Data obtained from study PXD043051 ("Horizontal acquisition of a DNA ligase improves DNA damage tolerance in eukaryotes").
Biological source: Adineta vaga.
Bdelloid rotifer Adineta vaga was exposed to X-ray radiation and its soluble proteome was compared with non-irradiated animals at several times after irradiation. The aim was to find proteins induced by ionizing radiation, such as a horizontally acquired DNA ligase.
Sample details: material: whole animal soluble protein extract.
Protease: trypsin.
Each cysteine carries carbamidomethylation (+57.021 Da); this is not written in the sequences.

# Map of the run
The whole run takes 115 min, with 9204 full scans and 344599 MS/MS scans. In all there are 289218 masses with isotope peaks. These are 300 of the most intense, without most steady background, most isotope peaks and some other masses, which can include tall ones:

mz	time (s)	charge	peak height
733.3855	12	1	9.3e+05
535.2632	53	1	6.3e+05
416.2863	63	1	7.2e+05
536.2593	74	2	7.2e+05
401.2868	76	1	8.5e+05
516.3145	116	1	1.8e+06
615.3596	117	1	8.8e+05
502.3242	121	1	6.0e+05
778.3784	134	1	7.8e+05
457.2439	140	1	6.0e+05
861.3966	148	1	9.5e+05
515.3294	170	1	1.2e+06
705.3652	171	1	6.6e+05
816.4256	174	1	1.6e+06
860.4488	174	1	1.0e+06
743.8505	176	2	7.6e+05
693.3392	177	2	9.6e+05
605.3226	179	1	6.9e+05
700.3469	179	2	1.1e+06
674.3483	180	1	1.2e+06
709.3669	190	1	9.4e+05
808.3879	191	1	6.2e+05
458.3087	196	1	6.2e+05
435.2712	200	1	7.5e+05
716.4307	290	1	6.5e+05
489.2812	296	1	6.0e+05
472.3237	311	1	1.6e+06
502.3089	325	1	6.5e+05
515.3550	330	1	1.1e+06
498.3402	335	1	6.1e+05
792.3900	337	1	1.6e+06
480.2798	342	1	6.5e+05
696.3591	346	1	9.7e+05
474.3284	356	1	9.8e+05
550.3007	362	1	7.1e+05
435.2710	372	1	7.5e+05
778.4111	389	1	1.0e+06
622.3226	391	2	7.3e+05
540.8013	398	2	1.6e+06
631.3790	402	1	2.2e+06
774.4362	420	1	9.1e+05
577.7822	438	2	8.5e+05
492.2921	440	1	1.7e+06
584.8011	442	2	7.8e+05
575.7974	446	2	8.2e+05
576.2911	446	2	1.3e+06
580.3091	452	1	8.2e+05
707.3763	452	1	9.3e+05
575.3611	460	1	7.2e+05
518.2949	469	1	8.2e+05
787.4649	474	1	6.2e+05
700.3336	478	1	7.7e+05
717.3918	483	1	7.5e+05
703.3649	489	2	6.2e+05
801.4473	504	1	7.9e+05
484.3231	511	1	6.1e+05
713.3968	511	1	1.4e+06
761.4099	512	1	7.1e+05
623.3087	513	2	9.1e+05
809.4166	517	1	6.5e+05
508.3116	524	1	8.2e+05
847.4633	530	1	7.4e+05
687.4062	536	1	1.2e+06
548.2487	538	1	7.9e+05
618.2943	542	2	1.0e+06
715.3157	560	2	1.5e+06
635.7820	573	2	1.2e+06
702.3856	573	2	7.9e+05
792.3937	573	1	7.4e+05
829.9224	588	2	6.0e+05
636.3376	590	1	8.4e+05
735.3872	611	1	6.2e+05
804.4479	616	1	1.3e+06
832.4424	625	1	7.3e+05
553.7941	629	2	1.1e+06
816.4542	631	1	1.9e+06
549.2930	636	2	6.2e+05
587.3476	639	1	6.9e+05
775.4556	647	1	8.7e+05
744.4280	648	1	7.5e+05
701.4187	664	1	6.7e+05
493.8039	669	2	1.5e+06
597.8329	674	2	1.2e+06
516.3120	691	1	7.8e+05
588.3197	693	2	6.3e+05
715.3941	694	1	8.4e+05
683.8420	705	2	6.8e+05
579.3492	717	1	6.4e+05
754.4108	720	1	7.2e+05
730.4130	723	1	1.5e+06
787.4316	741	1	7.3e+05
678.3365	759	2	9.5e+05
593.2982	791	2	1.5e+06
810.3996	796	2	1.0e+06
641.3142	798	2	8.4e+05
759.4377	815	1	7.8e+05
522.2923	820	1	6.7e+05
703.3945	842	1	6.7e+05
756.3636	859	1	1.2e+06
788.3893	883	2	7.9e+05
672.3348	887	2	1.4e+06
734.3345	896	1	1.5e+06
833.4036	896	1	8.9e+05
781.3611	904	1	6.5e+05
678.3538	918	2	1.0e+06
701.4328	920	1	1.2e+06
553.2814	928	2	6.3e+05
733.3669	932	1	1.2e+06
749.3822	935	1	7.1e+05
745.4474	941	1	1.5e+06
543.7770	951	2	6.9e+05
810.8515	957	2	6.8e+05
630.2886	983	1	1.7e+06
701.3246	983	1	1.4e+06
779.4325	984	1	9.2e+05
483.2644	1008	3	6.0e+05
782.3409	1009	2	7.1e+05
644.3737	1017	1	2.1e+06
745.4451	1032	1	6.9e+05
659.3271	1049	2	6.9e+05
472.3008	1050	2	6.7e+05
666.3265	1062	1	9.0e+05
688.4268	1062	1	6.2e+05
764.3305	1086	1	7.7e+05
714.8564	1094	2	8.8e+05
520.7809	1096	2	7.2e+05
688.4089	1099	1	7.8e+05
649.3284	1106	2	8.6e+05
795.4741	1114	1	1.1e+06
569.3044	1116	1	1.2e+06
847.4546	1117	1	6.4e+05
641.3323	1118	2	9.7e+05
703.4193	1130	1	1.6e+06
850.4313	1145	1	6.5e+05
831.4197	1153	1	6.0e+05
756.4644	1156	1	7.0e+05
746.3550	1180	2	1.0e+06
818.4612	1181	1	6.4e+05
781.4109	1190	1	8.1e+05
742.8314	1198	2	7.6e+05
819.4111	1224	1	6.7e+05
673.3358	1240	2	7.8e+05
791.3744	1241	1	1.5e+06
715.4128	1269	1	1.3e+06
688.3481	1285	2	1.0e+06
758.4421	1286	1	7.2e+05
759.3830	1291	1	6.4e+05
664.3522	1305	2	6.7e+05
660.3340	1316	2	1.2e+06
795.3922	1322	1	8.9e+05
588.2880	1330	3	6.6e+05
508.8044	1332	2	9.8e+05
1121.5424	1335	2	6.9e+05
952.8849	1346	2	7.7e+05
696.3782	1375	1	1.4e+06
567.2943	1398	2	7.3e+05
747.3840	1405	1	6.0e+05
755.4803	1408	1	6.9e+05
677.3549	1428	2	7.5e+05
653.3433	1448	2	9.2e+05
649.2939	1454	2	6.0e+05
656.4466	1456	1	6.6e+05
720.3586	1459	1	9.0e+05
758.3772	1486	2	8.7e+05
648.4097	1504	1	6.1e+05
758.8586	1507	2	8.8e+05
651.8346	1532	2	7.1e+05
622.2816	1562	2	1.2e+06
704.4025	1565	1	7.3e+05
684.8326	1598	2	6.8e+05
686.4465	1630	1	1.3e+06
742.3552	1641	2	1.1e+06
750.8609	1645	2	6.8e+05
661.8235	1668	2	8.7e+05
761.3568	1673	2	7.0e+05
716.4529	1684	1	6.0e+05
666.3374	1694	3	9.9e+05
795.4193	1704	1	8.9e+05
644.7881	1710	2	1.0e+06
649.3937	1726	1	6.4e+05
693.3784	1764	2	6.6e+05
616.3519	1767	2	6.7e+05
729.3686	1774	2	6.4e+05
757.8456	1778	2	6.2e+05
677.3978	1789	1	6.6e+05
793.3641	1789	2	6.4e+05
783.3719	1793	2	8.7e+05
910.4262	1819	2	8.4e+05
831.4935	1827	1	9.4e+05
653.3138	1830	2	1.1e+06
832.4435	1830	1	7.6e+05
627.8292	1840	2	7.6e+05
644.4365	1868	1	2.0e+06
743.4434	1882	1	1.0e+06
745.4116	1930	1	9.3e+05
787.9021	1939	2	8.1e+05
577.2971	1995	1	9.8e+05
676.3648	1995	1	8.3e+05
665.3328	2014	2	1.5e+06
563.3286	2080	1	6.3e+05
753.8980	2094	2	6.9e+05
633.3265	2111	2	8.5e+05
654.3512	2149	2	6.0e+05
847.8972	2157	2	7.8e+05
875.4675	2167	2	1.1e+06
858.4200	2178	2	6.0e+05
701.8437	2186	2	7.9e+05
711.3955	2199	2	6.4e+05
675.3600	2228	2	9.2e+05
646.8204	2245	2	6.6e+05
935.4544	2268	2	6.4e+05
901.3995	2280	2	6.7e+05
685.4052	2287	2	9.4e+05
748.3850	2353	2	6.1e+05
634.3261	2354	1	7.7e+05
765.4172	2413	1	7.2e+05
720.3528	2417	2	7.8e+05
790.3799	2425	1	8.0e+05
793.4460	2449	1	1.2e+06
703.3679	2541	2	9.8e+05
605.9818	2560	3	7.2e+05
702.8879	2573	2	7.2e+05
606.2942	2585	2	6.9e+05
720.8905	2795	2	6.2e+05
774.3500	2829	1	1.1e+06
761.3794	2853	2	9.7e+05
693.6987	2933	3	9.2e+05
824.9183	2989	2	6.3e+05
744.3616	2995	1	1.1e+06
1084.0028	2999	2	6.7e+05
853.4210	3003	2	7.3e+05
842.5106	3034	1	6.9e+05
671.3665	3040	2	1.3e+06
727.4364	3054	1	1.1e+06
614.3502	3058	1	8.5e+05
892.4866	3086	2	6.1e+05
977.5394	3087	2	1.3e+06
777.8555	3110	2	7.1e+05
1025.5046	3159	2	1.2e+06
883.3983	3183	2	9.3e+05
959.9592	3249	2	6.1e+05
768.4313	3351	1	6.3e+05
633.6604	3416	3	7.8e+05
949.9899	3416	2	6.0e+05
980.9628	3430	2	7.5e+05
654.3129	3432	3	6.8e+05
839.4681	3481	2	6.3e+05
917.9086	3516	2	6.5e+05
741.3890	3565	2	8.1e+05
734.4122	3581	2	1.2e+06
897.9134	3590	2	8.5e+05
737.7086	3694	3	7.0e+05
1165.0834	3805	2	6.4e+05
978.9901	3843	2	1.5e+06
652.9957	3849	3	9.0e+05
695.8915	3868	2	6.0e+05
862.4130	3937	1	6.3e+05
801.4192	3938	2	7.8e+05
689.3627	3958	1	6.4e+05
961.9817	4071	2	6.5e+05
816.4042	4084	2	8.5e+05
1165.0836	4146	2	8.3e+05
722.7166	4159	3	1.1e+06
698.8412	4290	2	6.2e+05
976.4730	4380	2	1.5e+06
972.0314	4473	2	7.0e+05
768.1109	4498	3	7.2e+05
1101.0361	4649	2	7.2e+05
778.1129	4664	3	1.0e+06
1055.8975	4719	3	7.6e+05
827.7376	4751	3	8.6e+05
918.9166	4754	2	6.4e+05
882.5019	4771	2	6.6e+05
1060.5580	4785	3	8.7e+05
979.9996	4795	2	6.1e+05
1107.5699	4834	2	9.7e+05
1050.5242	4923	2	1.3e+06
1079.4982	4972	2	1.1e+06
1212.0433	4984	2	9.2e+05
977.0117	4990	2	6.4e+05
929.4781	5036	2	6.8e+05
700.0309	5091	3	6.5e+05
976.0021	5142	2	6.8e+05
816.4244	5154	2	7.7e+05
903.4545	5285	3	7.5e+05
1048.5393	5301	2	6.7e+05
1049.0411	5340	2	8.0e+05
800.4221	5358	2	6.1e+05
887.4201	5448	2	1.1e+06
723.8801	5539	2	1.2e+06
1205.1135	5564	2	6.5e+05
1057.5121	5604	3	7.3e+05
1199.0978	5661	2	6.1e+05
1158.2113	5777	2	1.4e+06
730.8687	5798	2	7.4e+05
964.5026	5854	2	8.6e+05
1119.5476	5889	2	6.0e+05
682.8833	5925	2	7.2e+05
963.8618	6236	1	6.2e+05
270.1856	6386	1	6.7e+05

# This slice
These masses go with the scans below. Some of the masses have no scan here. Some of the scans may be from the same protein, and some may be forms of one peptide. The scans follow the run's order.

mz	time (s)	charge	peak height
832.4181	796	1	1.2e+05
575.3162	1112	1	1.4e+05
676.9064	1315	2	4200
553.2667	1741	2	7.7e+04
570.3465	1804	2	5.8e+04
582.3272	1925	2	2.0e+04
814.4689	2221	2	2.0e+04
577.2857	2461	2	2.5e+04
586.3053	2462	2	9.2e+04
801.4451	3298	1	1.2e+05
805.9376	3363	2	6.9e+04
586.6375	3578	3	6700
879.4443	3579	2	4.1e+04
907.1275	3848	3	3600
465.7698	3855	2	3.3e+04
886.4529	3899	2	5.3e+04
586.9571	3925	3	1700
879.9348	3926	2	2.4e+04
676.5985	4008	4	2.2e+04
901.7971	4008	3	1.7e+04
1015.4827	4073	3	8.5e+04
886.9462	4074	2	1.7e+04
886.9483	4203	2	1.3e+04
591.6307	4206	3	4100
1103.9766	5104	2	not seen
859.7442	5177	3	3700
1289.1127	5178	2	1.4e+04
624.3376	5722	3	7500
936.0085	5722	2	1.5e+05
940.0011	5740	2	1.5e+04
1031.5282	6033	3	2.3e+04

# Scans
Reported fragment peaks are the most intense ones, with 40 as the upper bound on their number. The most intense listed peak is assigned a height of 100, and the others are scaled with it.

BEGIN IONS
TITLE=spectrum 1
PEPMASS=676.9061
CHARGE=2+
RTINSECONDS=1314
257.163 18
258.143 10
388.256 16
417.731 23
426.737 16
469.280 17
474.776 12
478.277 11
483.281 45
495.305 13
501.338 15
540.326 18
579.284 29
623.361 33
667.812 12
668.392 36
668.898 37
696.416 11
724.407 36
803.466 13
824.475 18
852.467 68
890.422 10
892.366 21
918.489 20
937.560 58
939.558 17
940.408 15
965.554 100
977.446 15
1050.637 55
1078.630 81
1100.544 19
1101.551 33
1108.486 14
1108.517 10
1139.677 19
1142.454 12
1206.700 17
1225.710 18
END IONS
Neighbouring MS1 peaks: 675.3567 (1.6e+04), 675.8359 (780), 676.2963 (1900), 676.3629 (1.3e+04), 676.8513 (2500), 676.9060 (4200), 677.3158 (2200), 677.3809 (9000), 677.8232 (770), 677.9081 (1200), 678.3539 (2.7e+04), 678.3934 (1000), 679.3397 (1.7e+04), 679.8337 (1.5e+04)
Interpreted peaks:
y3 388.256
y4 501.338
y10 1139.677
b5 495.305
b6 623.361
b7 724.407
b8 852.467
b8++ 426.737
b9 965.554
b9++ 483.281
b10 1078.630
b11 1206.700
y2-H2O 257.163
y2-NH3 258.143
b5-NH3 478.277
b8-H2O++ 417.731
a7 696.416
a8 824.475
a9 937.560
a10 1050.637
precursor-NH3++ 668.392
precursor-NH3++ 13C 668.898
Best hit: GRPLAQTQLIQK [0.99]

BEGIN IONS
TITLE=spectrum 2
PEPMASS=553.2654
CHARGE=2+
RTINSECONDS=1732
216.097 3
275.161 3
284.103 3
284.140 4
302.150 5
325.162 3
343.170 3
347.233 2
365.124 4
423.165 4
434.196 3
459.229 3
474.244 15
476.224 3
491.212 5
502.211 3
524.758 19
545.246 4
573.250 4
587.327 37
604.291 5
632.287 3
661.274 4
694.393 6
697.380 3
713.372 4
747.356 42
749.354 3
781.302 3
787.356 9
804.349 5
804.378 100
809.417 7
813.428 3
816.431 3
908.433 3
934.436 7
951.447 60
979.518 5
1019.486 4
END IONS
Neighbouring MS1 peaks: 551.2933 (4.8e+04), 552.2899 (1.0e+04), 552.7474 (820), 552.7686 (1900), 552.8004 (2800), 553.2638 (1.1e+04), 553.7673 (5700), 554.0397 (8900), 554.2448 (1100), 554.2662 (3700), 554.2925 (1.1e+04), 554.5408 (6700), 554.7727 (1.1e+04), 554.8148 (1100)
Interpreted peaks:
y4 474.244
y5 587.327
y6 747.356
y7 804.378
y8 951.447
y8++ 476.224
y9++ 524.758
b3 302.150
b6 632.287
y3-NH3 343.170
y7-NH3 787.356
b3-H2O 284.140
a6 604.291
internal-CLNN 502.211
Best hit: GPFGCLNNAR [0.99]

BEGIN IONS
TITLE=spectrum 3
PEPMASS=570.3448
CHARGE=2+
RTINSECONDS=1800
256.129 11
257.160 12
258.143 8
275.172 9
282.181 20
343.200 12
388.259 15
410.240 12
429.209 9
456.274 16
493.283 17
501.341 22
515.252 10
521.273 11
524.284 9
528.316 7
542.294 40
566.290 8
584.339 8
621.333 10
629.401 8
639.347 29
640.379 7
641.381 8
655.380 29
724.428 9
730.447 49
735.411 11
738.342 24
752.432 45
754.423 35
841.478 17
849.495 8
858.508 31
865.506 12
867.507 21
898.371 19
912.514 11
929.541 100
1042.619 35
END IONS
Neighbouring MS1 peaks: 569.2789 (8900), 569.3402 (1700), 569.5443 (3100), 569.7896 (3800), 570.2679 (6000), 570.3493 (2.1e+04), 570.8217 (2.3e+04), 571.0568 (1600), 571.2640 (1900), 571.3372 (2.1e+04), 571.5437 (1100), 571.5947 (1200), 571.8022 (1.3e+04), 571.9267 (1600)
Against scan 1, the neutral mass is about 213.12 Da lighter. The peaks in common include that scan's y3 and y4. Shifted by that mass: that scan's b5 to 282.181 (b3 here), b6 to 410.240 (b4 here), b8 to 639.347 (b6 here), b9 to 752.432 (b7 here), b10 to 865.506 (b8 here).
Interpreted peaks:
y2 275.172
y3 388.259
y4 501.341
y5 629.401
y6 730.447
y7 858.508
y8 929.541
y9 1042.619
b3 282.181
b4 410.240
b6 639.347
b7 752.432
b8 865.506
y2-H2O 257.160
y2-NH3 258.143
y7-NH3 841.478
y8-NH3 912.514
y8-H2O++ 456.274
b5-H2O 493.283
b6-H2O 621.333
b7-NH3 735.411
internal-TQL 343.200
internal-AQTQ 429.209
Best hit: PLAQTQLIQK [0.99]

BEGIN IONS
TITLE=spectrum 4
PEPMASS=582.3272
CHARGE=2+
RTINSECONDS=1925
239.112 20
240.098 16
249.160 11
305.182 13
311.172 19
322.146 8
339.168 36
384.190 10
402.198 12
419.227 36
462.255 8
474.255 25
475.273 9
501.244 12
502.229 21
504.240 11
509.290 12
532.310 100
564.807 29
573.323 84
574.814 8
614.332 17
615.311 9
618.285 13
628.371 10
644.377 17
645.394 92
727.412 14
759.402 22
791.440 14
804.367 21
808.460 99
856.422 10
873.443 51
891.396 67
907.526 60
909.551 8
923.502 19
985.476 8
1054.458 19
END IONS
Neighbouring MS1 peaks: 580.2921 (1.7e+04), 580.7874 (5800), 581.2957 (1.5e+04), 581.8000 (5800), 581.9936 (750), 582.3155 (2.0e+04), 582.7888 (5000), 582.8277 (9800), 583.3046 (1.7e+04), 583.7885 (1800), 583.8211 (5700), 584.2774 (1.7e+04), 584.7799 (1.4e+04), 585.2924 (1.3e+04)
Interpreted peaks:
y3 305.182
y4 419.227
y5 532.310
y6 645.394
y7 808.460
y8 907.526
y4-NH3 402.198
y6-NH3 628.371
y9-H2O++ 509.290
b2-H2O 239.112
b2-NH3 240.098
b3-NH3 339.168
b4-H2O 501.244
b4-NH3 502.229
b5-H2O 614.332
b5-NH3 615.311
b6-H2O 727.412
precursor-H2O++ 573.323
Best hit: QQVYILNGTK [0.99]

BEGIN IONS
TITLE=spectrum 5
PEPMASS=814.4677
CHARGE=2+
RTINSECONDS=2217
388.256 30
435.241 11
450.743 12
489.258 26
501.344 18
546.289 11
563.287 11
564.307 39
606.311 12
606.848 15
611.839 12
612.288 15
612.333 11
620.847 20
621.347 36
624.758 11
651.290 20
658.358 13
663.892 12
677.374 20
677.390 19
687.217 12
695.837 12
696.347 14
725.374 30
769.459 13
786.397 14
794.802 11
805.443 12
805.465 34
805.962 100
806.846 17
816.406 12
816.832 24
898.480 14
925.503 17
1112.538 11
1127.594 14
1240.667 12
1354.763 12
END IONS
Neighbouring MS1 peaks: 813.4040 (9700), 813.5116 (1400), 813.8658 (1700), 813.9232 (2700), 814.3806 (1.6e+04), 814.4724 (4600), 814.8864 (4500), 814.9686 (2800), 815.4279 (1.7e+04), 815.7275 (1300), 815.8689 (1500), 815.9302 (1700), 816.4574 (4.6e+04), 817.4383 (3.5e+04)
Against scan 1, the neutral mass is about 275.12 Da heavier. The peaks in common include that scan's y3 and y4. Shifted by that mass, divided by the ion's charge: scan 1's b6 to 898.480 (b8 here), b8 to 1127.594 (b10 here), b8++ to 564.307 (b10++ here), b9 to 1240.667 (b11 here), b9++ to 620.847 (b11++ here).
Interpreted peaks:
y3 388.256
y4 501.344
b4 489.258
b8 898.480
b10 1127.594
b10++ 564.307
b11 1240.667
b11++ 620.847
b12++ 677.390
b11-H2O++ 611.839
b11-NH3++ 612.333
precursor-H2O++ 805.465
precursor-NH3++ 805.962
Best hit: QFGRPLAQTQLIQK [0.90]

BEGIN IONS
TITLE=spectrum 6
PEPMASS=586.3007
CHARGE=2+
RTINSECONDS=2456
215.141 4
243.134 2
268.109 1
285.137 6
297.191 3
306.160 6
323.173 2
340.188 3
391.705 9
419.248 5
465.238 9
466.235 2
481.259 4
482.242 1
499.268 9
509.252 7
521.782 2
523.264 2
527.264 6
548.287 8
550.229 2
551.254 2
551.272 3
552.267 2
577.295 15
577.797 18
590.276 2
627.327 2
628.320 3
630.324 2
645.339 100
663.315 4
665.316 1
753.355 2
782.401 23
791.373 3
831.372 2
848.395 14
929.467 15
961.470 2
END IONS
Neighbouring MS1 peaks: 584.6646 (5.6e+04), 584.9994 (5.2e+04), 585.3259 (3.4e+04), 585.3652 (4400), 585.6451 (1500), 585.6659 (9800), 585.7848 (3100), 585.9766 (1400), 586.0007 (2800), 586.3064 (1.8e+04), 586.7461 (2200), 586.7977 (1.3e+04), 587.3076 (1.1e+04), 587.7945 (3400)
Interpreted peaks:
y2 306.160
y3 419.248
y4 548.287
y5 645.339
y5++ 323.173
y6 782.401
y6++ 391.705
y7 929.467
y7++ 465.238
y8++ 521.782
b2 243.134
b4 527.264
b6 753.355
y5-H2O 627.327
b4-H2O 509.252
a2 215.141
a4 499.268
precursor-H2O++ 577.295
internal-FH 285.137
internal-PEI 340.188
precursor-H2O++ 13C 577.797
Best hit: EIFHPEIMR [0.99]

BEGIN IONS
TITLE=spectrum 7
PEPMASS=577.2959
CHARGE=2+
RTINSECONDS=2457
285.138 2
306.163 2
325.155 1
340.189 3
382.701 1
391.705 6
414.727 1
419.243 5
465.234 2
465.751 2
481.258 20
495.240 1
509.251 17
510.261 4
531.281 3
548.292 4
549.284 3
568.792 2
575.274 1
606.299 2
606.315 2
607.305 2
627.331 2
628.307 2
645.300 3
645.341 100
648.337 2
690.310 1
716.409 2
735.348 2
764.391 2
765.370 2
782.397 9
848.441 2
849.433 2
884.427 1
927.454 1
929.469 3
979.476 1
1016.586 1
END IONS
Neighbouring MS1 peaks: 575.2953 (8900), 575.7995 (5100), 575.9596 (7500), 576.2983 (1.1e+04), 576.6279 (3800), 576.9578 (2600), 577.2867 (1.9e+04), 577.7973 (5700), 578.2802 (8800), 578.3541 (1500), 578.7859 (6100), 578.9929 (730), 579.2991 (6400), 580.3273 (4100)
Compared with scan 6, this peptide measures about 18.01 Da lighter. Shared peaks include scan 6's y2, y3, y4, y5, y6, y6++, y7 and y7++. Shifted by that mass: scan 6's b4 to 509.251, b6 to 735.348.
Interpreted peaks:
y2 306.163
y3 419.243
y4 548.292
y5 645.341
y6 782.397
y6++ 391.705
y7 929.469
y7++ 465.234
b4 509.251
b5 606.299
b6 735.348
b7 848.441
b8 979.476
y5-H2O 627.331
y5-NH3 628.307
y6-H2O 764.391
y6-NH3 765.370
y6-H2O++ 382.701
a4 481.258
precursor-NH3++ 568.792
internal-FH 285.138
internal-PEI 340.189
Best hit: [Glu->pyro-Glu]-EIFHPEIMR [0.70]

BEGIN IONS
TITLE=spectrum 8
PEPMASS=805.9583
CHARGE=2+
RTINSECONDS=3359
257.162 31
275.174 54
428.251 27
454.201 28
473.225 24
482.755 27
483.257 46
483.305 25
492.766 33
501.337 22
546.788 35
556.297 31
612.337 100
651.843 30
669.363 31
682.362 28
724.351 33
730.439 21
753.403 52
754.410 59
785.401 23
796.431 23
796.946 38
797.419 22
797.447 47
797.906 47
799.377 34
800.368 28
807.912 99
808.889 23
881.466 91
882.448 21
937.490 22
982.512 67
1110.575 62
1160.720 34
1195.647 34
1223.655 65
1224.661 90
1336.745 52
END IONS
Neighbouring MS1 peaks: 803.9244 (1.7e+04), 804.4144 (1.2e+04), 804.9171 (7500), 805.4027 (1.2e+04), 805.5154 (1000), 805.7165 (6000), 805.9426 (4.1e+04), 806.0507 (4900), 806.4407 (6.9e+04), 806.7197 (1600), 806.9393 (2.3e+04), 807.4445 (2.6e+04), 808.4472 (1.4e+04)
Relative to scan 5, this peptide measures about 17.02 Da lighter. Recurring here: scan 5's y4. Shifted by that mass, divided by the ion's charge: that scan's b8 to 881.466, b10 to 1110.575, b11 to 1223.655, b11++ to 612.337.
Interpreted peaks:
y2 275.174
y4 501.337
y6 730.439
b6 682.362
b7 753.403
b8 881.466
b9 982.512
b10 1110.575
b11 1223.655
b11++ 612.337
b12 1336.745
y2-H2O 257.162
b9-H2O++ 482.755
b10-H2O++ 546.788
precursor-H2O++ 796.946
precursor-NH3++ 797.447
b11 13C 1224.661
Best hit: [Gln->pyro-Glu]-QFGRPLAQTQLIQK [0.99]

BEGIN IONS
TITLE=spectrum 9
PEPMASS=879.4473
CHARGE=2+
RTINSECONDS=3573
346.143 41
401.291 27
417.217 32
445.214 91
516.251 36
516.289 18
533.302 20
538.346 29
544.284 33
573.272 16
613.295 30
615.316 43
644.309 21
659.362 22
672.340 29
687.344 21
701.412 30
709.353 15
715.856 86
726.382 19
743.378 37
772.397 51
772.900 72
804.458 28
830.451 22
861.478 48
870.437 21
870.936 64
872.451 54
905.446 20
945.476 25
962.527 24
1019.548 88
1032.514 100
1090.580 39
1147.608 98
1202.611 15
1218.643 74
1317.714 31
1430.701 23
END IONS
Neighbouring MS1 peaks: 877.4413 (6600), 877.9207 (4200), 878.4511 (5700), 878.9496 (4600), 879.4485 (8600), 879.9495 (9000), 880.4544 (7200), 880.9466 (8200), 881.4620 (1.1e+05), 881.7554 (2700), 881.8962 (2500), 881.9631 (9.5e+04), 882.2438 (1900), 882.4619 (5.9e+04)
Interpreted peaks:
y3 401.291
y4 538.346
y5 701.412
y6 830.451
y7 945.476
y8 1032.514
y10 1202.611
y12++ 687.344
y13 1430.701
y13++ 715.856
y14++ 772.397
b7 613.295
b8 726.382
b8-NH3 709.353
precursor-H2O++ 870.437
precursor-NH3++ 870.936
y14++ 13C 772.900
Best hit: DVLGGNGISDEYHIIR [0.99]

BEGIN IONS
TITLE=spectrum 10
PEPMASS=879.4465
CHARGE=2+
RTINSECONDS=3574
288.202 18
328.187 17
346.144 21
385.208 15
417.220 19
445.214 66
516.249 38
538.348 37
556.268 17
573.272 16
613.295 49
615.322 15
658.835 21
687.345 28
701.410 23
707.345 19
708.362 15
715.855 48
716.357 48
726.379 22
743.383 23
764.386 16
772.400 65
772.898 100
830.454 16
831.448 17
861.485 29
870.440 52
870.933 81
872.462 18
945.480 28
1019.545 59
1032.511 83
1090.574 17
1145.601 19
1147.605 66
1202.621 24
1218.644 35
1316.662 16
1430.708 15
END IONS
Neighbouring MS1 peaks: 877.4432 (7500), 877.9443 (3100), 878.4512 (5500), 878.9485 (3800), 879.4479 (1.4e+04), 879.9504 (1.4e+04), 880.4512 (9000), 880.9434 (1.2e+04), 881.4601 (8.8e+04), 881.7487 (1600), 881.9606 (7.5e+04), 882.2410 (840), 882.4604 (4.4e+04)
The same precursor as scan 9 and at about the same time. Shared peaks include scan 9's y6, y7, y8, y10, y12++, y13, y13++ and y14++.
Interpreted peaks:
y2 288.202
y4 538.348
y5 701.410
y6 830.454
y7 945.480
y8 1032.511
y9 1145.601
y10 1202.621
y11 1316.662
y11++ 658.835
y12++ 687.345
y13 1430.708
y13++ 715.855
y14++ 772.400
b3 328.187
b4 385.208
b6 556.268
b7 613.295
b8 726.379
y13-NH3++ 707.345
b8-H2O 708.362
precursor-H2O++ 870.440
precursor-NH3++ 870.933
y13++ 13C 716.357
y14++ 13C 772.898
Best hit: DVLGGNGISDEYHIIR [0.99]

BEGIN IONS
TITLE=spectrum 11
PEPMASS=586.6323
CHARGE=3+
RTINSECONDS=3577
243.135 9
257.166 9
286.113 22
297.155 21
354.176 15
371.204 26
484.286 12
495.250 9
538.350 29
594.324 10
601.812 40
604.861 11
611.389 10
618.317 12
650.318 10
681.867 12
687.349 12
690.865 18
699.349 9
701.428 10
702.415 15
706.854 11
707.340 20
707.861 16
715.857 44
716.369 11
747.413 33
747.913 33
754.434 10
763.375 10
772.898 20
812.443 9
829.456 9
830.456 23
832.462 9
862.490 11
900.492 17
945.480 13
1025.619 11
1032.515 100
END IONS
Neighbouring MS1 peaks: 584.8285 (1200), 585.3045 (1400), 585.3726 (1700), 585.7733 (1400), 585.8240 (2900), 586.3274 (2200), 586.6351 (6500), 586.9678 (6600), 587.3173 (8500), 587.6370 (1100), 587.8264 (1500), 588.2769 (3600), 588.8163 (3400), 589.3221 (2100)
The same neutral mass as scan 10, in a different charge state and at about the same time. Recurring here: that scan's y4, y6, y7, y8, y12++ and y13++.
Interpreted peaks:
y4 538.350
y6 830.456
y7 945.480
y8 1032.515
y10++ 601.812
y12++ 687.349
y13++ 715.857
y6-H2O 812.443
y11-NH3++ 650.318
y13-H2O++ 706.854
y13-NH3++ 707.340
internal-GGNG 286.113
Best hit: DVLGGNGISDEYHIIR [0.90]

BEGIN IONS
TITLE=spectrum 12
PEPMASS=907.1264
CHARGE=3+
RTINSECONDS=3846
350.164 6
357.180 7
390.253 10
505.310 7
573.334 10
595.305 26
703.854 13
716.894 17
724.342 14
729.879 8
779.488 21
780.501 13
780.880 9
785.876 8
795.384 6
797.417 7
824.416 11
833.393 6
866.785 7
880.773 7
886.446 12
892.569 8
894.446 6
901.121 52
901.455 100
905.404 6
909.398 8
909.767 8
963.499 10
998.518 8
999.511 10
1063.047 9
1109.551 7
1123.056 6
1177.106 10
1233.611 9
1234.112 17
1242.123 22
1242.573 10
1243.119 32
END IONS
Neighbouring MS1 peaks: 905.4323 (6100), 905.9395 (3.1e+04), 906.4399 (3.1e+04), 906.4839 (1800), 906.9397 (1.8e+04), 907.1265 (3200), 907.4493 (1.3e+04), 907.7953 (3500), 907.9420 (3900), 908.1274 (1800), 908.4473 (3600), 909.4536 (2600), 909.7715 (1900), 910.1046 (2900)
Interpreted peaks:
y7 779.488
y7++ 390.253
y8 892.569
y18++ 998.518
y19++ 1063.047
y22++ 1242.123
b5 595.305
b6 724.342
b7 795.384
b8 894.446
b10 1109.551
y14-NH3++ 797.417
y22-NH3++ 1233.611
b3-H2O 350.164
b16-H2O++ 905.404
precursor-H2O+++ 901.121
precursor-NH3+++ 901.455
internal-NLE 357.180
y22-NH3++ 13C 1234.112
Best hit: HVMNLEAVNTYEGTH[Oxidation]DIHALILGR [0.35]

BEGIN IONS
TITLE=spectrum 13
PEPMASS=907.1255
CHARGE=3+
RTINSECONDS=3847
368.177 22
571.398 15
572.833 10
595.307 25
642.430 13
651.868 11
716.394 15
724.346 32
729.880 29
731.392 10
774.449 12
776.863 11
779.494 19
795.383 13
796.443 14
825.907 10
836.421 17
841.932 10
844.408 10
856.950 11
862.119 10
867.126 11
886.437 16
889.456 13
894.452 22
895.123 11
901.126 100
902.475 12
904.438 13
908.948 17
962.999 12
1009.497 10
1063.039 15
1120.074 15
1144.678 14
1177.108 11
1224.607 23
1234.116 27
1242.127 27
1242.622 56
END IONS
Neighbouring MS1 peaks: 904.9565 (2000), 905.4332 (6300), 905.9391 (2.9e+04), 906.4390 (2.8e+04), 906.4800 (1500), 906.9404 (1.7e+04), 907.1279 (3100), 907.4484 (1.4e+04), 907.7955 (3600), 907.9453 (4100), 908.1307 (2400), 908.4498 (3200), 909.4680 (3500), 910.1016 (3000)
Interpreted peaks:
y5 571.398
y6 642.430
y7 779.494
y17++ 962.999
y19++ 1063.039
y22++ 1242.127
b3 368.177
b5 595.307
b6 724.346
b7 795.383
b8 894.452
precursor-H2O+++ 901.126
y22++ 13C 1242.622
Best hit: HVMNLEAVNTYEGTH[Oxidation]DIHALILGR [0.70] / HVM[Oxidation]NLEAVNTYEGTHDIHALILGR [0.15]
Same sequence; the site is what is uncertain.

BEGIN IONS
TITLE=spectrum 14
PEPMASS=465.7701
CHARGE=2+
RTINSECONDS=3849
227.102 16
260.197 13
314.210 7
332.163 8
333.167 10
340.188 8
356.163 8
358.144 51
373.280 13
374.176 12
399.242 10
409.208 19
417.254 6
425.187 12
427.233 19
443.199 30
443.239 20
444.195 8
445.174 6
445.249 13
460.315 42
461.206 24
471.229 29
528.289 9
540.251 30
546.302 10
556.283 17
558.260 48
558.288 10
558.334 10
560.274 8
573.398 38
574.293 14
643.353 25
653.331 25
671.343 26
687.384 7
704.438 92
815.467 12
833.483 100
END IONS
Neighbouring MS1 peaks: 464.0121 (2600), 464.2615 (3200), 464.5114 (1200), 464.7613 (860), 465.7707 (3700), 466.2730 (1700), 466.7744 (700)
Interpreted peaks:
y2 260.197
y3 373.280
y4 460.315
y5 573.398
y6 704.438
y7 833.483
b2 227.102
b3 358.144
b4 471.229
b5 558.260
b6 671.343
y7-H2O 815.467
b5-H2O 540.251
b6-H2O 653.331
a6 643.353
internal-ISL 314.210
internal-MIS 332.163
internal-EMI-H2O 356.163
internal-EMI 374.176
internal-MISL 445.249
internal-EMIS 461.206
Best hit: PEMISLIK [0.99]

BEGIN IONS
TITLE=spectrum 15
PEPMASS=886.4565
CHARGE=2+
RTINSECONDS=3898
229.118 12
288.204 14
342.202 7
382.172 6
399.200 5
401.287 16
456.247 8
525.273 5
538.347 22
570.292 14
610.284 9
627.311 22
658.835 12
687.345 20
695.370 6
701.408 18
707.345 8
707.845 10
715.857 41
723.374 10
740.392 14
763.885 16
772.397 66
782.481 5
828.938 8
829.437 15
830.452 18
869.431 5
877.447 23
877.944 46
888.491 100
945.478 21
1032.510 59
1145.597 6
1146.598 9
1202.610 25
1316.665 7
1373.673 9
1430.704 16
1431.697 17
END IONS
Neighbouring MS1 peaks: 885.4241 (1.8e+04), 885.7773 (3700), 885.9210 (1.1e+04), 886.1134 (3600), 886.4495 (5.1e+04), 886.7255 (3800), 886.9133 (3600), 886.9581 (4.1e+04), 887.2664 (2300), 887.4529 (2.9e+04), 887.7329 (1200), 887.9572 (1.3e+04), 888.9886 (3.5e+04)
Interpreted peaks:
y2 288.204
y3 401.287
y4 538.347
y5 701.408
y6 830.452
y7 945.478
y8 1032.510
y9 1145.597
y10 1202.610
y11 1316.665
y11++ 658.835
y12 1373.673
y12++ 687.345
y13 1430.704
y13++ 715.857
y14++ 772.397
y15++ 828.938
b2 229.118
b3 342.202
b5 456.247
b6 570.292
b7 627.311
b8 740.392
y13-NH3++ 707.345
y14-NH3++ 763.885
b7-NH3 610.284
b8-NH3 723.374
precursor-H2O++ 877.447
precursor-NH3++ 877.944
y13-NH3++ 13C 707.845
y15++ 13C 829.437
y13 13C 1431.697
Best hit: DILGGNGISDEYHIIR [0.99]

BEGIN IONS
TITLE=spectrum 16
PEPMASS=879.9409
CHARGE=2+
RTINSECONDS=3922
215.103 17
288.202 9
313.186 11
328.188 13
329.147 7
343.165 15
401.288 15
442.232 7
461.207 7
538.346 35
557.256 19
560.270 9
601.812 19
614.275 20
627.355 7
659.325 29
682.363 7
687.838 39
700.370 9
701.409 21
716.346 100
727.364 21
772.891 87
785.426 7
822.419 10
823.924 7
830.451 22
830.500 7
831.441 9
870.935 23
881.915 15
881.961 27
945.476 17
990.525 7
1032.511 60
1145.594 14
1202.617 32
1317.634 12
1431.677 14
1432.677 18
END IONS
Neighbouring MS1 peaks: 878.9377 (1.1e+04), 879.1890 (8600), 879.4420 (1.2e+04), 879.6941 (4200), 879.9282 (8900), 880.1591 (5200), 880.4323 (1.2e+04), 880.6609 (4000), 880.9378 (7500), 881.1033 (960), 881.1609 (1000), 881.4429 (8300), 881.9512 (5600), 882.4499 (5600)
Relative to scan 9, the neutral mass is about 0.99 Da heavier. Shared peaks include that scan's y3, y4, y5, y6, y7, y8 and y10. Shifted by that mass, divided by the ion's charge: scan 9's b7 to 614.275, b8 to 727.364, y12++ to 687.838, y13 to 1431.677, y13++ to 716.346.
Interpreted peaks:
y2 288.202
y3 401.288
y4 538.346
y5 701.409
y6 830.451
y7 945.476
y8 1032.511
y9 1145.594
y10 1202.617
y10++ 601.812
y11 1317.634
y11++ 659.325
y12++ 687.838
y13 1431.677
y13++ 716.346
y14++ 772.891
y15++ 822.419
b2 215.103
b3 328.188
b5 442.232
b6 557.256
b7 614.275
b8 727.364
precursor-H2O++ 870.935
y13 13C 1432.677
Best hit: DVLGGN[Deamidated]GISDEYHIIR [0.99]

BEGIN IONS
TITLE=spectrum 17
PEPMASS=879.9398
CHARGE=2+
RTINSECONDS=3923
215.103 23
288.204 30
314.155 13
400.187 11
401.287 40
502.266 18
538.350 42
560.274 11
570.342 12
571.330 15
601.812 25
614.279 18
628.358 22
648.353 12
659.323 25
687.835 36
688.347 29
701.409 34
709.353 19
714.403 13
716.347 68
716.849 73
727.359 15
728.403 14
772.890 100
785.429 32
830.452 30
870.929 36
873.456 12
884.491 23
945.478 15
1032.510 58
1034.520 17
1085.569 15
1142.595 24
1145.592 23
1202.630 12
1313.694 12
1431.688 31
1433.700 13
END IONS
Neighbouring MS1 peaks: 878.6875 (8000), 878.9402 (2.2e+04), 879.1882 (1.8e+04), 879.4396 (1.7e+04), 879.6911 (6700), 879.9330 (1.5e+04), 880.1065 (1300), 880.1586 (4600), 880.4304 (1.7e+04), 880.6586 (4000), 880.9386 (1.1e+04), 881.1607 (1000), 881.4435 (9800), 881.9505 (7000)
Same precursor as scan 16 and at about the same time. The peaks in common include scan 16's y8, y9, y10++, y11++, y12++, y13, y13++ and y14++.
Interpreted peaks:
y2 288.204
y3 401.287
y4 538.350
y5 701.409
y6 830.452
y7 945.478
y8 1032.510
y9 1145.592
y10++ 601.812
y11++ 659.323
y12++ 687.835
y13 1431.688
y13++ 716.347
y14++ 772.890
b2 215.103
b7 614.279
b8 727.359
b8-H2O 709.353
precursor-H2O++ 870.929
y13++ 13C 716.849
Best hit: DVLGGN[Deamidated]GISDEYHIIR [0.98]

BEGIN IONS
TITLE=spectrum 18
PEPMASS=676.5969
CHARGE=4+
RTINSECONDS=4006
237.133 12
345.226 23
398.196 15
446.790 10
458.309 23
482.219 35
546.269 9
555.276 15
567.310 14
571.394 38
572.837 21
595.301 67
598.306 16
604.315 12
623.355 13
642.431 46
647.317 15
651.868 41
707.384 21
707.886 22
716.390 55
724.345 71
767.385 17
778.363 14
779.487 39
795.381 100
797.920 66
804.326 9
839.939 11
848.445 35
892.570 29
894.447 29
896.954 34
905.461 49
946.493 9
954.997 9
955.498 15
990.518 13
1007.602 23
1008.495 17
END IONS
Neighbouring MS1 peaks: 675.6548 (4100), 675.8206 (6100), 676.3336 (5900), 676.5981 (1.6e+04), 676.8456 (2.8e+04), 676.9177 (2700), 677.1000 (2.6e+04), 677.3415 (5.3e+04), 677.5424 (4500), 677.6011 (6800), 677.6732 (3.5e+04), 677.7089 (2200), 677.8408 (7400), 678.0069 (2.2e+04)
Interpreted peaks:
y3 345.226
y4 458.309
y5 571.394
y6 642.431
y7 779.487
y8 892.570
y8++ 446.790
y9 1007.602
y10++ 572.837
y11++ 623.355
y12++ 651.868
y13++ 716.390
y14++ 797.920
y15++ 848.445
y16++ 905.461
y17++ 954.997
y18++ 990.518
b2 237.133
b4 482.219
b5 595.301
b6 724.345
b7 795.381
b7++ 398.196
b8 894.447
b9 1008.495
b10++ 555.276
y13-H2O++ 707.384
y13-NH3++ 707.886
y15-NH3++ 839.939
y16-NH3++ 896.954
y17-NH3++ 946.493
b7-NH3 778.363
b10-H2O++ 546.269
a5 567.310
a7 767.385
y17++ 13C 955.498
Best hit: HVMNLEAVNTYEGTHDIHALILGR [0.99]

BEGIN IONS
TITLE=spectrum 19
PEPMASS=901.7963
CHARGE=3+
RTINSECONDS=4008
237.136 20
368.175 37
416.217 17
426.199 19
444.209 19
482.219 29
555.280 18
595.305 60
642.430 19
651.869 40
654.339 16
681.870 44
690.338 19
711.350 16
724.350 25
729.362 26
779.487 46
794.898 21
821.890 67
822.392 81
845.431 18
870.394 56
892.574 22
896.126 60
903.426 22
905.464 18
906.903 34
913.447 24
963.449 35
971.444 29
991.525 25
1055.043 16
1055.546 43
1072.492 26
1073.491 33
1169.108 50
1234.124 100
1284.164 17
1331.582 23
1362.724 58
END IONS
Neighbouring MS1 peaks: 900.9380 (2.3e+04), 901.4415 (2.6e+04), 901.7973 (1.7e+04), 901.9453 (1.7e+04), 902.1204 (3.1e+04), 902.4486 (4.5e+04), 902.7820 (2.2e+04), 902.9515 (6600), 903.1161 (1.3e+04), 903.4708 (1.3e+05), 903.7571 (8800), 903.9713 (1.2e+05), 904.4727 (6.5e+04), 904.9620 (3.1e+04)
The same neutral mass as scan 18, in a different charge state and at about the same time. Shared peaks include scan 18's b5, b6, b10++, y6, y7, y8, y12++ and y16++.
Interpreted peaks:
y6 642.430
y7 779.487
y8 892.574
y12++ 651.869
y16++ 905.464
y19++ 1055.043
y22++ 1234.124
b2 237.136
b3 368.175
b4 482.219
b5 595.305
b6 724.350
b10++ 555.280
precursor-NH3+++ 896.126
Best hit: HVMNLEAVNTYEGTHDIHALILGR [0.90]

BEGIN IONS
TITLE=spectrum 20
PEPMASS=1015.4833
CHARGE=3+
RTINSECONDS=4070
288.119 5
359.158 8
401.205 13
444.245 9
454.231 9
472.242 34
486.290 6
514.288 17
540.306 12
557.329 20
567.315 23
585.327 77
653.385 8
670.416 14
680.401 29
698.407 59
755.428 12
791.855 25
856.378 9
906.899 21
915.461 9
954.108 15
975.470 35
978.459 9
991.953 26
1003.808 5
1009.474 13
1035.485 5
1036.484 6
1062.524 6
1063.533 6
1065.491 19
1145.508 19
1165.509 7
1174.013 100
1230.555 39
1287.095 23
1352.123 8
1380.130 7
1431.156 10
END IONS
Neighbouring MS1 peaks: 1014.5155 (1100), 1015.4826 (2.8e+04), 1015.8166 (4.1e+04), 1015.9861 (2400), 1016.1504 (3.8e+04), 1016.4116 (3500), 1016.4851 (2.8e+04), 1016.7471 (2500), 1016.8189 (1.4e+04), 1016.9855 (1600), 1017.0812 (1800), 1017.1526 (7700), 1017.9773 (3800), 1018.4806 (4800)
Interpreted peaks:
y15++ 791.855
y16++ 856.378
y17++ 906.899
y19++ 991.953
y20++ 1065.491
y21++ 1145.508
y22++ 1174.013
y23++ 1230.555
y24++ 1287.095
y26++ 1380.130
y27+++ 954.108
b5 472.242
b6 585.327
b7 698.407
b8 755.428
b9 915.461
b10 1062.524
b20++ 1035.485
y22-NH3++ 1165.509
b5-H2O 454.231
b6-H2O 567.315
b7-H2O 680.401
precursor-H2O+++ 1009.474
b10 13C 1063.533
Best hit: LATGELIGCFGLTEPNHGSDPGSMQTRAK [0.90]

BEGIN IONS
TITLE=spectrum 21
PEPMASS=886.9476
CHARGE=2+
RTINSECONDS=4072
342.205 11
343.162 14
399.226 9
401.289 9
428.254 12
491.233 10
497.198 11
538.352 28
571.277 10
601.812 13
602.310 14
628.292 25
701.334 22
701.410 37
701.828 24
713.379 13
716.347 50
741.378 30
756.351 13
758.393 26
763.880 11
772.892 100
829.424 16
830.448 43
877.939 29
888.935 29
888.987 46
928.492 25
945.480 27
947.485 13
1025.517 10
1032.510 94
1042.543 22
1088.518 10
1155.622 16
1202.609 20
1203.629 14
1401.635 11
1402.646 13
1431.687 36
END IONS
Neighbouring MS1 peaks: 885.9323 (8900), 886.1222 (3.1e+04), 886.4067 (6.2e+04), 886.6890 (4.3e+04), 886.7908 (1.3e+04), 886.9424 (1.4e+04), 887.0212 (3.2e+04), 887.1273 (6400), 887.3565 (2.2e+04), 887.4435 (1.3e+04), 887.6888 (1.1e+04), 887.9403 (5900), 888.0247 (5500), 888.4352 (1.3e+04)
Against scan 15, the neutral mass is about 0.98 Da heavier. The peaks in common include scan 15's b3, y3, y4, y5, y6, y7, y8 and y10. Shifted by that mass, divided by the ion's charge: that scan's b6 to 571.277, b7 to 628.292, b8 to 741.378, y13 to 1431.687, y13++ to 716.347.
Interpreted peaks:
y3 401.289
y4 538.352
y5 701.410
y6 830.448
y7 945.480
y8 1032.510
y10 1202.609
y10++ 601.812
y13 1431.687
y13++ 716.347
y14++ 772.892
y15++ 829.424
b3 342.205
b4 399.226
b6 571.277
b7 628.292
b8 741.378
y14-H2O++ 763.880
a8 713.379
precursor-H2O++ 877.939
internal-LGGN[Deamidated] 343.162
y10++ 13C 602.310
Best hit: DILGGN[Deamidated]GISDEYHIIR [0.98]

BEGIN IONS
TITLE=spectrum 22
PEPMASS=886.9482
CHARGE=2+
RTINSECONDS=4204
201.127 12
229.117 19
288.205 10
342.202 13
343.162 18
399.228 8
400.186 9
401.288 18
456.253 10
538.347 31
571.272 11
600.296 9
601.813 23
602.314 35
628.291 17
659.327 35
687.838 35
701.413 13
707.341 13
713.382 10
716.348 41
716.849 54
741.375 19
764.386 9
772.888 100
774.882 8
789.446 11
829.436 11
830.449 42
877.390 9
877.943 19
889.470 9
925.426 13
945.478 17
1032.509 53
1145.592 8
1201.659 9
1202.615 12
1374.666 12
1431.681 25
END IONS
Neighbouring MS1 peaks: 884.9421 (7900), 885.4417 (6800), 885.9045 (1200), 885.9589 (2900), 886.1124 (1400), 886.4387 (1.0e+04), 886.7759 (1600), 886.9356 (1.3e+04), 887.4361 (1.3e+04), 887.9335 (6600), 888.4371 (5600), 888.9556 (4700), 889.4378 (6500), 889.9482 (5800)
The same precursor as scan 21, but 2 min later. Shared peaks include that scan's y7, y8, y10, y10++, y13, y13++, y14++ and y15++.
Interpreted peaks:
y2 288.205
y3 401.288
y4 538.347
y5 701.413
y6 830.449
y7 945.478
y8 1032.509
y9 1145.592
y10 1202.615
y10++ 601.813
y11++ 659.327
y12 1374.666
y12++ 687.838
y13 1431.681
y13++ 716.348
y14++ 772.888
y15++ 829.436
b2 229.117
b3 342.202
b4 399.228
b5 456.253
b6 571.272
b7 628.291
b8 741.375
y13-H2O++ 707.341
y14-NH3++ 764.386
b10-H2O 925.426
a2 201.127
a7 600.296
a8 713.382
precursor-H2O++ 877.943
internal-LGGN[Deamidated] 343.162
y13++ 13C 716.849
Best hit: DILGGN[Deamidated]GISDEYHIIR [0.99]

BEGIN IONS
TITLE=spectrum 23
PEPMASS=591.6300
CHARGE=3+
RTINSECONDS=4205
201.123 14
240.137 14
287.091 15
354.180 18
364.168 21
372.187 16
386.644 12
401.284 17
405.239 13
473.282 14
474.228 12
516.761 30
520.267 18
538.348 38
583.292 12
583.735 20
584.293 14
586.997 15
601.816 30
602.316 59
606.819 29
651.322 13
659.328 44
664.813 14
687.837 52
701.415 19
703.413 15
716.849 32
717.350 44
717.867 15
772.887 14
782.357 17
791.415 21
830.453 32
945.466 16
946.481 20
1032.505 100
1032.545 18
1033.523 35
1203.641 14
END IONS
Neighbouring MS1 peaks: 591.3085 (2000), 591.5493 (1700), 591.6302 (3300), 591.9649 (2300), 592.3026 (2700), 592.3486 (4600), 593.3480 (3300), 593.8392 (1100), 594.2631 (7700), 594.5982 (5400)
Same neutral mass as scan 21, at another charge, but 2 min later. The peaks in common include scan 21's y3, y4, y5, y6, y7, y8, y10++ and y14++.
Interpreted peaks:
y3 401.284
y4 538.348
y5 701.415
y6 830.453
y7 945.466
y8 1032.505
y8++ 516.761
y10++ 601.816
y11++ 659.328
y12++ 687.837
y14++ 772.887
a2 201.123
Best hit: DILGGN[Deamidated]GISDEYHIIR [0.98]

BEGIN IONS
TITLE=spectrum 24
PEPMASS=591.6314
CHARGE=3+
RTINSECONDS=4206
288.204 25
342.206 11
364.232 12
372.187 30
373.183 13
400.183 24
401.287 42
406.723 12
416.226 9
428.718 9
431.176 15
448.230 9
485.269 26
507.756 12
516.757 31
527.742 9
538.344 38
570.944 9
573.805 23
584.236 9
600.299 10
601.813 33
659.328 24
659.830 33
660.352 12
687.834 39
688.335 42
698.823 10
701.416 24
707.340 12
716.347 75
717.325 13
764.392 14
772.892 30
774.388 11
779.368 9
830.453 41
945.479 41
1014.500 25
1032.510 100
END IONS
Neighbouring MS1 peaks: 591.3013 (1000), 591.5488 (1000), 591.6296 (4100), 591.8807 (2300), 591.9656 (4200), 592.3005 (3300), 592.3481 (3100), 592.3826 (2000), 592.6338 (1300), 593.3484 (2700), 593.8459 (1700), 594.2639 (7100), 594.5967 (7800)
Same precursor as scan 23 and at about the same time. Shared peaks include that scan's y6, y7, y8, y8++, y10++, y11++, y12++ and y14++.
Interpreted peaks:
y2 288.204
y3 401.287
y4 538.344
y5 701.416
y6 830.453
y7 945.479
y8 1032.510
y8++ 516.757
y10++ 601.813
y11++ 659.328
y12++ 687.834
y13++ 716.347
y14++ 772.892
b3 342.206
y6-H2O++ 406.723
y8-H2O 1014.500
y8-H2O++ 507.756
y13-H2O++ 707.340
internal-HII 364.232
y11++ 13C 659.830
y12++ 13C 688.335
Best hit: DILGGN[Deamidated]GISDEYHIIR [0.99]

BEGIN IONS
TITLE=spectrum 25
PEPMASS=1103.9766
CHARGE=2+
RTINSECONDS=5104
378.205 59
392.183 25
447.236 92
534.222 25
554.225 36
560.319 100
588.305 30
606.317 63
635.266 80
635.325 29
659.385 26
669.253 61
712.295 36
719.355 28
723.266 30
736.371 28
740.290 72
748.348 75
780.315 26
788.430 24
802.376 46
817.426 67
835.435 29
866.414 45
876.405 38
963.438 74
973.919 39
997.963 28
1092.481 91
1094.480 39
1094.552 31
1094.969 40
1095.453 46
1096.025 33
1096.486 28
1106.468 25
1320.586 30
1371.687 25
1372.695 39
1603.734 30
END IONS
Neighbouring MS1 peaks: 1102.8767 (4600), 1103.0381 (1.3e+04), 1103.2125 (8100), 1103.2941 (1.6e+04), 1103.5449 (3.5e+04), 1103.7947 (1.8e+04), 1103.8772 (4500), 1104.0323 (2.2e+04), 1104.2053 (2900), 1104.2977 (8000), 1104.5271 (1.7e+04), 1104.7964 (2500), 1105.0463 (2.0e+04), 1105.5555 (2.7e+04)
Interpreted peaks:
y4 534.222
y5 635.266
y6 748.348
y7 876.405
y8 963.438
y9 1092.481
y11 1320.586
b4 554.225
b5 669.253
b6 740.290
b6-NH3 723.266
a6 712.295
precursor-H2O++ 1094.969
precursor-NH3++ 1095.453
Best hit: FNYEDAFDLESQLTDDER [0.99]

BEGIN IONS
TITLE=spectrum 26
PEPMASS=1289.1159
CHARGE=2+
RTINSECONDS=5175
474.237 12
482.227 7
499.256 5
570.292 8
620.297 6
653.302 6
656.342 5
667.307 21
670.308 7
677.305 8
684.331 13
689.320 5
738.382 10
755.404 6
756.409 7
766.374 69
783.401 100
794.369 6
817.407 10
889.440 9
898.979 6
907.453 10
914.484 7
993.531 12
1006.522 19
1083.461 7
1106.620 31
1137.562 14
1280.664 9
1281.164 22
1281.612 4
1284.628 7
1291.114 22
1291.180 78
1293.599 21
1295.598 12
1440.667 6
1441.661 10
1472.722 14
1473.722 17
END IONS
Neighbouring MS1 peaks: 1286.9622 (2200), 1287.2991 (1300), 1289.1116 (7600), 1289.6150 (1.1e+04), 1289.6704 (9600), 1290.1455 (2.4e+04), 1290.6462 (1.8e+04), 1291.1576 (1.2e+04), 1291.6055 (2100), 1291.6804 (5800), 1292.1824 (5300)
Interpreted peaks:
y6 677.305
y9 1083.461
y11 1293.599
y12 1440.667
b8 794.369
b9 907.453
b10 1006.522
b11 1137.562
b12 1284.628
b5-H2O 474.237
b7-H2O 689.320
b9-H2O 889.440
a8 766.374
y12 13C 1441.661
Best hit: SAFSVQSSLVMFPINEYGSEEQK [0.90]

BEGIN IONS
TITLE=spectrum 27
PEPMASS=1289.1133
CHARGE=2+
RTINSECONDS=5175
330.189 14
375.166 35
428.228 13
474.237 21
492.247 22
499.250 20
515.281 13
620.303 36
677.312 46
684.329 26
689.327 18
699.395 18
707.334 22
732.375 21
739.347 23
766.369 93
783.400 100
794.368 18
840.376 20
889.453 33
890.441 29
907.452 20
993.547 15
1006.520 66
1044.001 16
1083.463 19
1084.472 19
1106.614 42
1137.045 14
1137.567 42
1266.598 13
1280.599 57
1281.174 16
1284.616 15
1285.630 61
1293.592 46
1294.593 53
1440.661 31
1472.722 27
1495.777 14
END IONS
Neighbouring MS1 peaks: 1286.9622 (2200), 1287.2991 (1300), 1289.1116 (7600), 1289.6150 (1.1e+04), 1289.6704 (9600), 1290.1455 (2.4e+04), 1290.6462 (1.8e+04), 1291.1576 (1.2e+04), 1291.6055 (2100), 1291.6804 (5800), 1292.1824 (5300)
The same precursor as scan 26 and at about the same time. Shared peaks include that scan's b9, b10, b11, b12, y6, y9, y11 and y12.
Interpreted peaks:
y6 677.312
y7 840.376
y9 1083.463
y11 1293.592
y12 1440.661
b5 492.247
b6 620.303
b7 707.334
b8 794.368
b9 907.452
b10 1006.520
b11 1137.567
b12 1284.616
b4-H2O 375.166
b5-H2O 474.237
b7-H2O 689.327
b9-H2O 889.453
a8 766.369
precursor-NH3++ 1280.599
y9 13C 1084.472
y11 13C 1294.593
Best hit: SAFSVQSSLVMFPINEYGSEEQK [0.99]

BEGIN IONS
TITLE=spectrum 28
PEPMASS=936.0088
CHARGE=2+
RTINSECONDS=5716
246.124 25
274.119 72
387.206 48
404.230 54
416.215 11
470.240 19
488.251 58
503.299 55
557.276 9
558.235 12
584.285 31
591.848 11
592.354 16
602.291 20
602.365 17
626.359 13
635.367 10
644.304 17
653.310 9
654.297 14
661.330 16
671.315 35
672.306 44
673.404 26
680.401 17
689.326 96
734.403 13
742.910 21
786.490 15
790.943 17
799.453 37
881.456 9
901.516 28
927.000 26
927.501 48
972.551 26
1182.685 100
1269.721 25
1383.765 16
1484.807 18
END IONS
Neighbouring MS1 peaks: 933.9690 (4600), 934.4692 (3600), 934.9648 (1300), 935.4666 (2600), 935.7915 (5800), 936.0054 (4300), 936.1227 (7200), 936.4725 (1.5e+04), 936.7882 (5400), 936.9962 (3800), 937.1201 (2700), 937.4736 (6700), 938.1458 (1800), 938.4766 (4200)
Interpreted peaks: nothing assigned
Best hit: unassigned

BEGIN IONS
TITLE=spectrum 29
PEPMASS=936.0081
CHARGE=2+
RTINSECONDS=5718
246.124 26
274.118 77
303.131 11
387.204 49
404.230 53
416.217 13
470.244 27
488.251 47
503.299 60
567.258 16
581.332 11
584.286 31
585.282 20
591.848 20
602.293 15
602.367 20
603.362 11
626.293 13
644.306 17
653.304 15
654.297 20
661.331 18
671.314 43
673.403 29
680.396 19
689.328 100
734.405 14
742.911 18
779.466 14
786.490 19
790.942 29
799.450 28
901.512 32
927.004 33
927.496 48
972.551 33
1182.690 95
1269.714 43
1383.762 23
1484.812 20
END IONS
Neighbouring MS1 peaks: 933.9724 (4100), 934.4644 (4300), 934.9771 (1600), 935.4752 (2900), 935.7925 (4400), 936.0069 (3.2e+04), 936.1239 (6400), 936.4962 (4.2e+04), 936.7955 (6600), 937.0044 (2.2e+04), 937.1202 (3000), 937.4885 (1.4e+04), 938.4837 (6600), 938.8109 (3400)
Interpreted peaks: nothing assigned
Best hit: unidentified

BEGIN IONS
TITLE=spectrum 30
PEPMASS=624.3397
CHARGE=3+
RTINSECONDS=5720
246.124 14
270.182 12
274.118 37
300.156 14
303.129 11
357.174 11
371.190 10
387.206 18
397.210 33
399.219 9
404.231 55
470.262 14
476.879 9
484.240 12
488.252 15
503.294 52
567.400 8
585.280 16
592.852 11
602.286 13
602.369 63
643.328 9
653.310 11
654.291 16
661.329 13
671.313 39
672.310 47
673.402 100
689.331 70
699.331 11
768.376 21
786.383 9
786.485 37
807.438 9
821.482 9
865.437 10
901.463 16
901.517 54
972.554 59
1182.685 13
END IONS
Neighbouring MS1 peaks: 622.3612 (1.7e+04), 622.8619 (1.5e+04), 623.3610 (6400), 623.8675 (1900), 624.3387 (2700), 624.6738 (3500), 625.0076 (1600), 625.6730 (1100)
Interpreted peaks: nothing assigned
Best hit: not identified

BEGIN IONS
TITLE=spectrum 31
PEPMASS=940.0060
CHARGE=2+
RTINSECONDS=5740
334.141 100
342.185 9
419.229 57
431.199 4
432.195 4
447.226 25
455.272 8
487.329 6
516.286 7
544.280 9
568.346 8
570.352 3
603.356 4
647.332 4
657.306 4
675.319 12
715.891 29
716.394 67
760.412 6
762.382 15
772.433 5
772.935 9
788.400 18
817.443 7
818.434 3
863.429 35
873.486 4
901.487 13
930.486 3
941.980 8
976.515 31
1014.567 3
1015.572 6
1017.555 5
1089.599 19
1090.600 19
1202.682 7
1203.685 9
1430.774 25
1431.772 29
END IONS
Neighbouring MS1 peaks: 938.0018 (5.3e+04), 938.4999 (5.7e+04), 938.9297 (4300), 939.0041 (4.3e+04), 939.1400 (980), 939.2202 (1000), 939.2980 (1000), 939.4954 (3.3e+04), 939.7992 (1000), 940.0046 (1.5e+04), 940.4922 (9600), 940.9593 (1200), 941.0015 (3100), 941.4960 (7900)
Interpreted peaks:
y5 647.332
y6 760.412
y7 817.443
y9 1017.555
y14++ 772.935
b3 334.141
b14 1430.774
y3-NH3 431.199
precursor-H2O++ 930.486
b14 13C 1431.772
Best hit: FADALTEISIGLQACLR isolated at M+1 [0.25] / MTNTINIINRTDRSTK isolated at M+1 [0.15] / FADLATEISIGLQACLR isolated at M+1 [0.15]

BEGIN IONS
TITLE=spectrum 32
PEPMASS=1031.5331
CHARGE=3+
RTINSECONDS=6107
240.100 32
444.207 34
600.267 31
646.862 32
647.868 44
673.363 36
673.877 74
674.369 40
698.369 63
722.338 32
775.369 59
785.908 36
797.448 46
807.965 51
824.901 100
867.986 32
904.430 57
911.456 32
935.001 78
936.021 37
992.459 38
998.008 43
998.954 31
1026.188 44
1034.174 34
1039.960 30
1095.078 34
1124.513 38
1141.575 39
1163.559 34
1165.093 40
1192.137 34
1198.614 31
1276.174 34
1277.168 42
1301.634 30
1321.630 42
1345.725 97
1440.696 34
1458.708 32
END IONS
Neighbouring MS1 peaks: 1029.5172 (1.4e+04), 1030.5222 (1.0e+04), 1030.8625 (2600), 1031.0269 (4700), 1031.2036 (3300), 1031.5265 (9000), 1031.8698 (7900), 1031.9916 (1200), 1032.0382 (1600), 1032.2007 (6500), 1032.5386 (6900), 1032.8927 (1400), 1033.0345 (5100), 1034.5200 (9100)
Interpreted peaks:
y22++ 1141.575
y25++ 1276.174
b7 698.369
b20++ 998.008
b23-H2O++ 1163.559
Best hit: ELGEIGVLGPTIHGYGCAGISYVGYGLLAR [0.40] / ELGELGVLGPTIHGYGCAGISYVGYGLLAR [0.20]
Mass alone cannot separate the I and L versions.

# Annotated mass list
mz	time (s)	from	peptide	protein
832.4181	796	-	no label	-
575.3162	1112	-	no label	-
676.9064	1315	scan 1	GRPLAQTQLIQK	glutaryl-CoA dehydrogenase (ETF) (A0A814YC56)
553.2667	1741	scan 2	GPFGCLNNAR	glutaryl-CoA dehydrogenase (ETF) (A0A814YC56)
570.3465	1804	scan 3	PLAQTQLIQK	glutaryl-CoA dehydrogenase (ETF) (A0A814YC56)
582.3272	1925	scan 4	QQVYILNGTK	glutaryl-CoA dehydrogenase (ETF) (A0A814YC56)
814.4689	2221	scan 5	QFGRPLAQTQLIQK	glutaryl-CoA dehydrogenase (ETF) (A0A814YC56)
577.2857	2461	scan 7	[Glu->pyro-Glu]-EIFHPEIMR (uncertain)	glutaryl-CoA dehydrogenase (ETF) (A0A814YC56), if the peptide is right
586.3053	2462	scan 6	EIFHPEIMR	glutaryl-CoA dehydrogenase (ETF) (A0A814YC56)
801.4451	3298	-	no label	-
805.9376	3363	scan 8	[Gln->pyro-Glu]-QFGRPLAQTQLIQK	glutaryl-CoA dehydrogenase (ETF) (A0A814YC56)
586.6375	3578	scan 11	DVLGGNGISDEYHIIR	glutaryl-CoA dehydrogenase (ETF) (A0A814YC56)
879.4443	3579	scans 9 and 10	DVLGGNGISDEYHIIR	glutaryl-CoA dehydrogenase (ETF) (A0A814YC56)
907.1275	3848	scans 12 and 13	HVMNLEAVNTYEGTH[Oxidation]DIHALILGR (site uncertain)	glutaryl-CoA dehydrogenase (ETF) (A0A814YC56)
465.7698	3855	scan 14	PEMISLIK	glutaryl-CoA dehydrogenase (ETF) (A0A814YC56)
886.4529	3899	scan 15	DILGGNGISDEYHIIR	a variant or close relative of glutaryl-CoA dehydrogenase (ETF) (A0A814YC56)
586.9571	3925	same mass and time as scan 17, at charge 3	DVLGGN[Deamidated]GISDEYHIIR	glutaryl-CoA dehydrogenase (ETF) (A0A814YC56)
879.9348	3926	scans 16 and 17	DVLGGN[Deamidated]GISDEYHIIR	glutaryl-CoA dehydrogenase (ETF) (A0A814YC56)
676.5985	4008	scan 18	HVMNLEAVNTYEGTHDIHALILGR	glutaryl-CoA dehydrogenase (ETF) (A0A814YC56)
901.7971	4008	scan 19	HVMNLEAVNTYEGTHDIHALILGR	glutaryl-CoA dehydrogenase (ETF) (A0A814YC56)
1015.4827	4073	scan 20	LATGELIGCFGLTEPNHGSDPGSMQTRAK	glutaryl-CoA dehydrogenase (ETF) (A0A814YC56)
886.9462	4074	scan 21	DILGGN[Deamidated]GISDEYHIIR	a variant or close relative of glutaryl-CoA dehydrogenase (ETF) (A0A814YC56)
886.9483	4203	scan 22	DILGGN[Deamidated]GISDEYHIIR	a variant or close relative of glutaryl-CoA dehydrogenase (ETF) (A0A814YC56)
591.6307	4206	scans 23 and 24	DILGGN[Deamidated]GISDEYHIIR	a variant or close relative of glutaryl-CoA dehydrogenase (ETF) (A0A814YC56)
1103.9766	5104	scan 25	FNYEDAFDLESQLTDDER	a variant or close relative of glutaryl-CoA dehydrogenase (ETF) (A0A814YC56)
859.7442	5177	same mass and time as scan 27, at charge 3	SAFSVQSSLVMFPINEYGSEEQK	glutaryl-CoA dehydrogenase (ETF) (A0A814YC56)
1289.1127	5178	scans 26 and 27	SAFSVQSSLVMFPINEYGSEEQK	glutaryl-CoA dehydrogenase (ETF) (A0A814YC56)
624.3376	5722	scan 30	no label	-
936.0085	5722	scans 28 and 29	no label	-
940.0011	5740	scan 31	FADALTEISIGLQACLR isolated at M+1 (only a guess)	glutaryl-CoA dehydrogenase (ETF) (A0A814YC56), if the peptide is right
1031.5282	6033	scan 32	ELGEIGVLGPTIHGYGCAGISYVGYGLLAR (only a guess)	glutaryl-CoA dehydrogenase (ETF) (A0A814YC56), if the peptide is right

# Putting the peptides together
- Scans 1, 2, 3, 4, 5, 6, 8, 9, 10, 11, 13, 14, 15, 16, 17, 18, 19, 20, 21, 22, 23, 24, 25, 26 and 27: 13 peptides of glutaryl-CoA dehydrogenase (ETF) (EDS130_LOCUS18235, A0A814YC56, Adineta ricciae) or of its close relatives. Scans 7, 12, 31 and 32 may belong here too.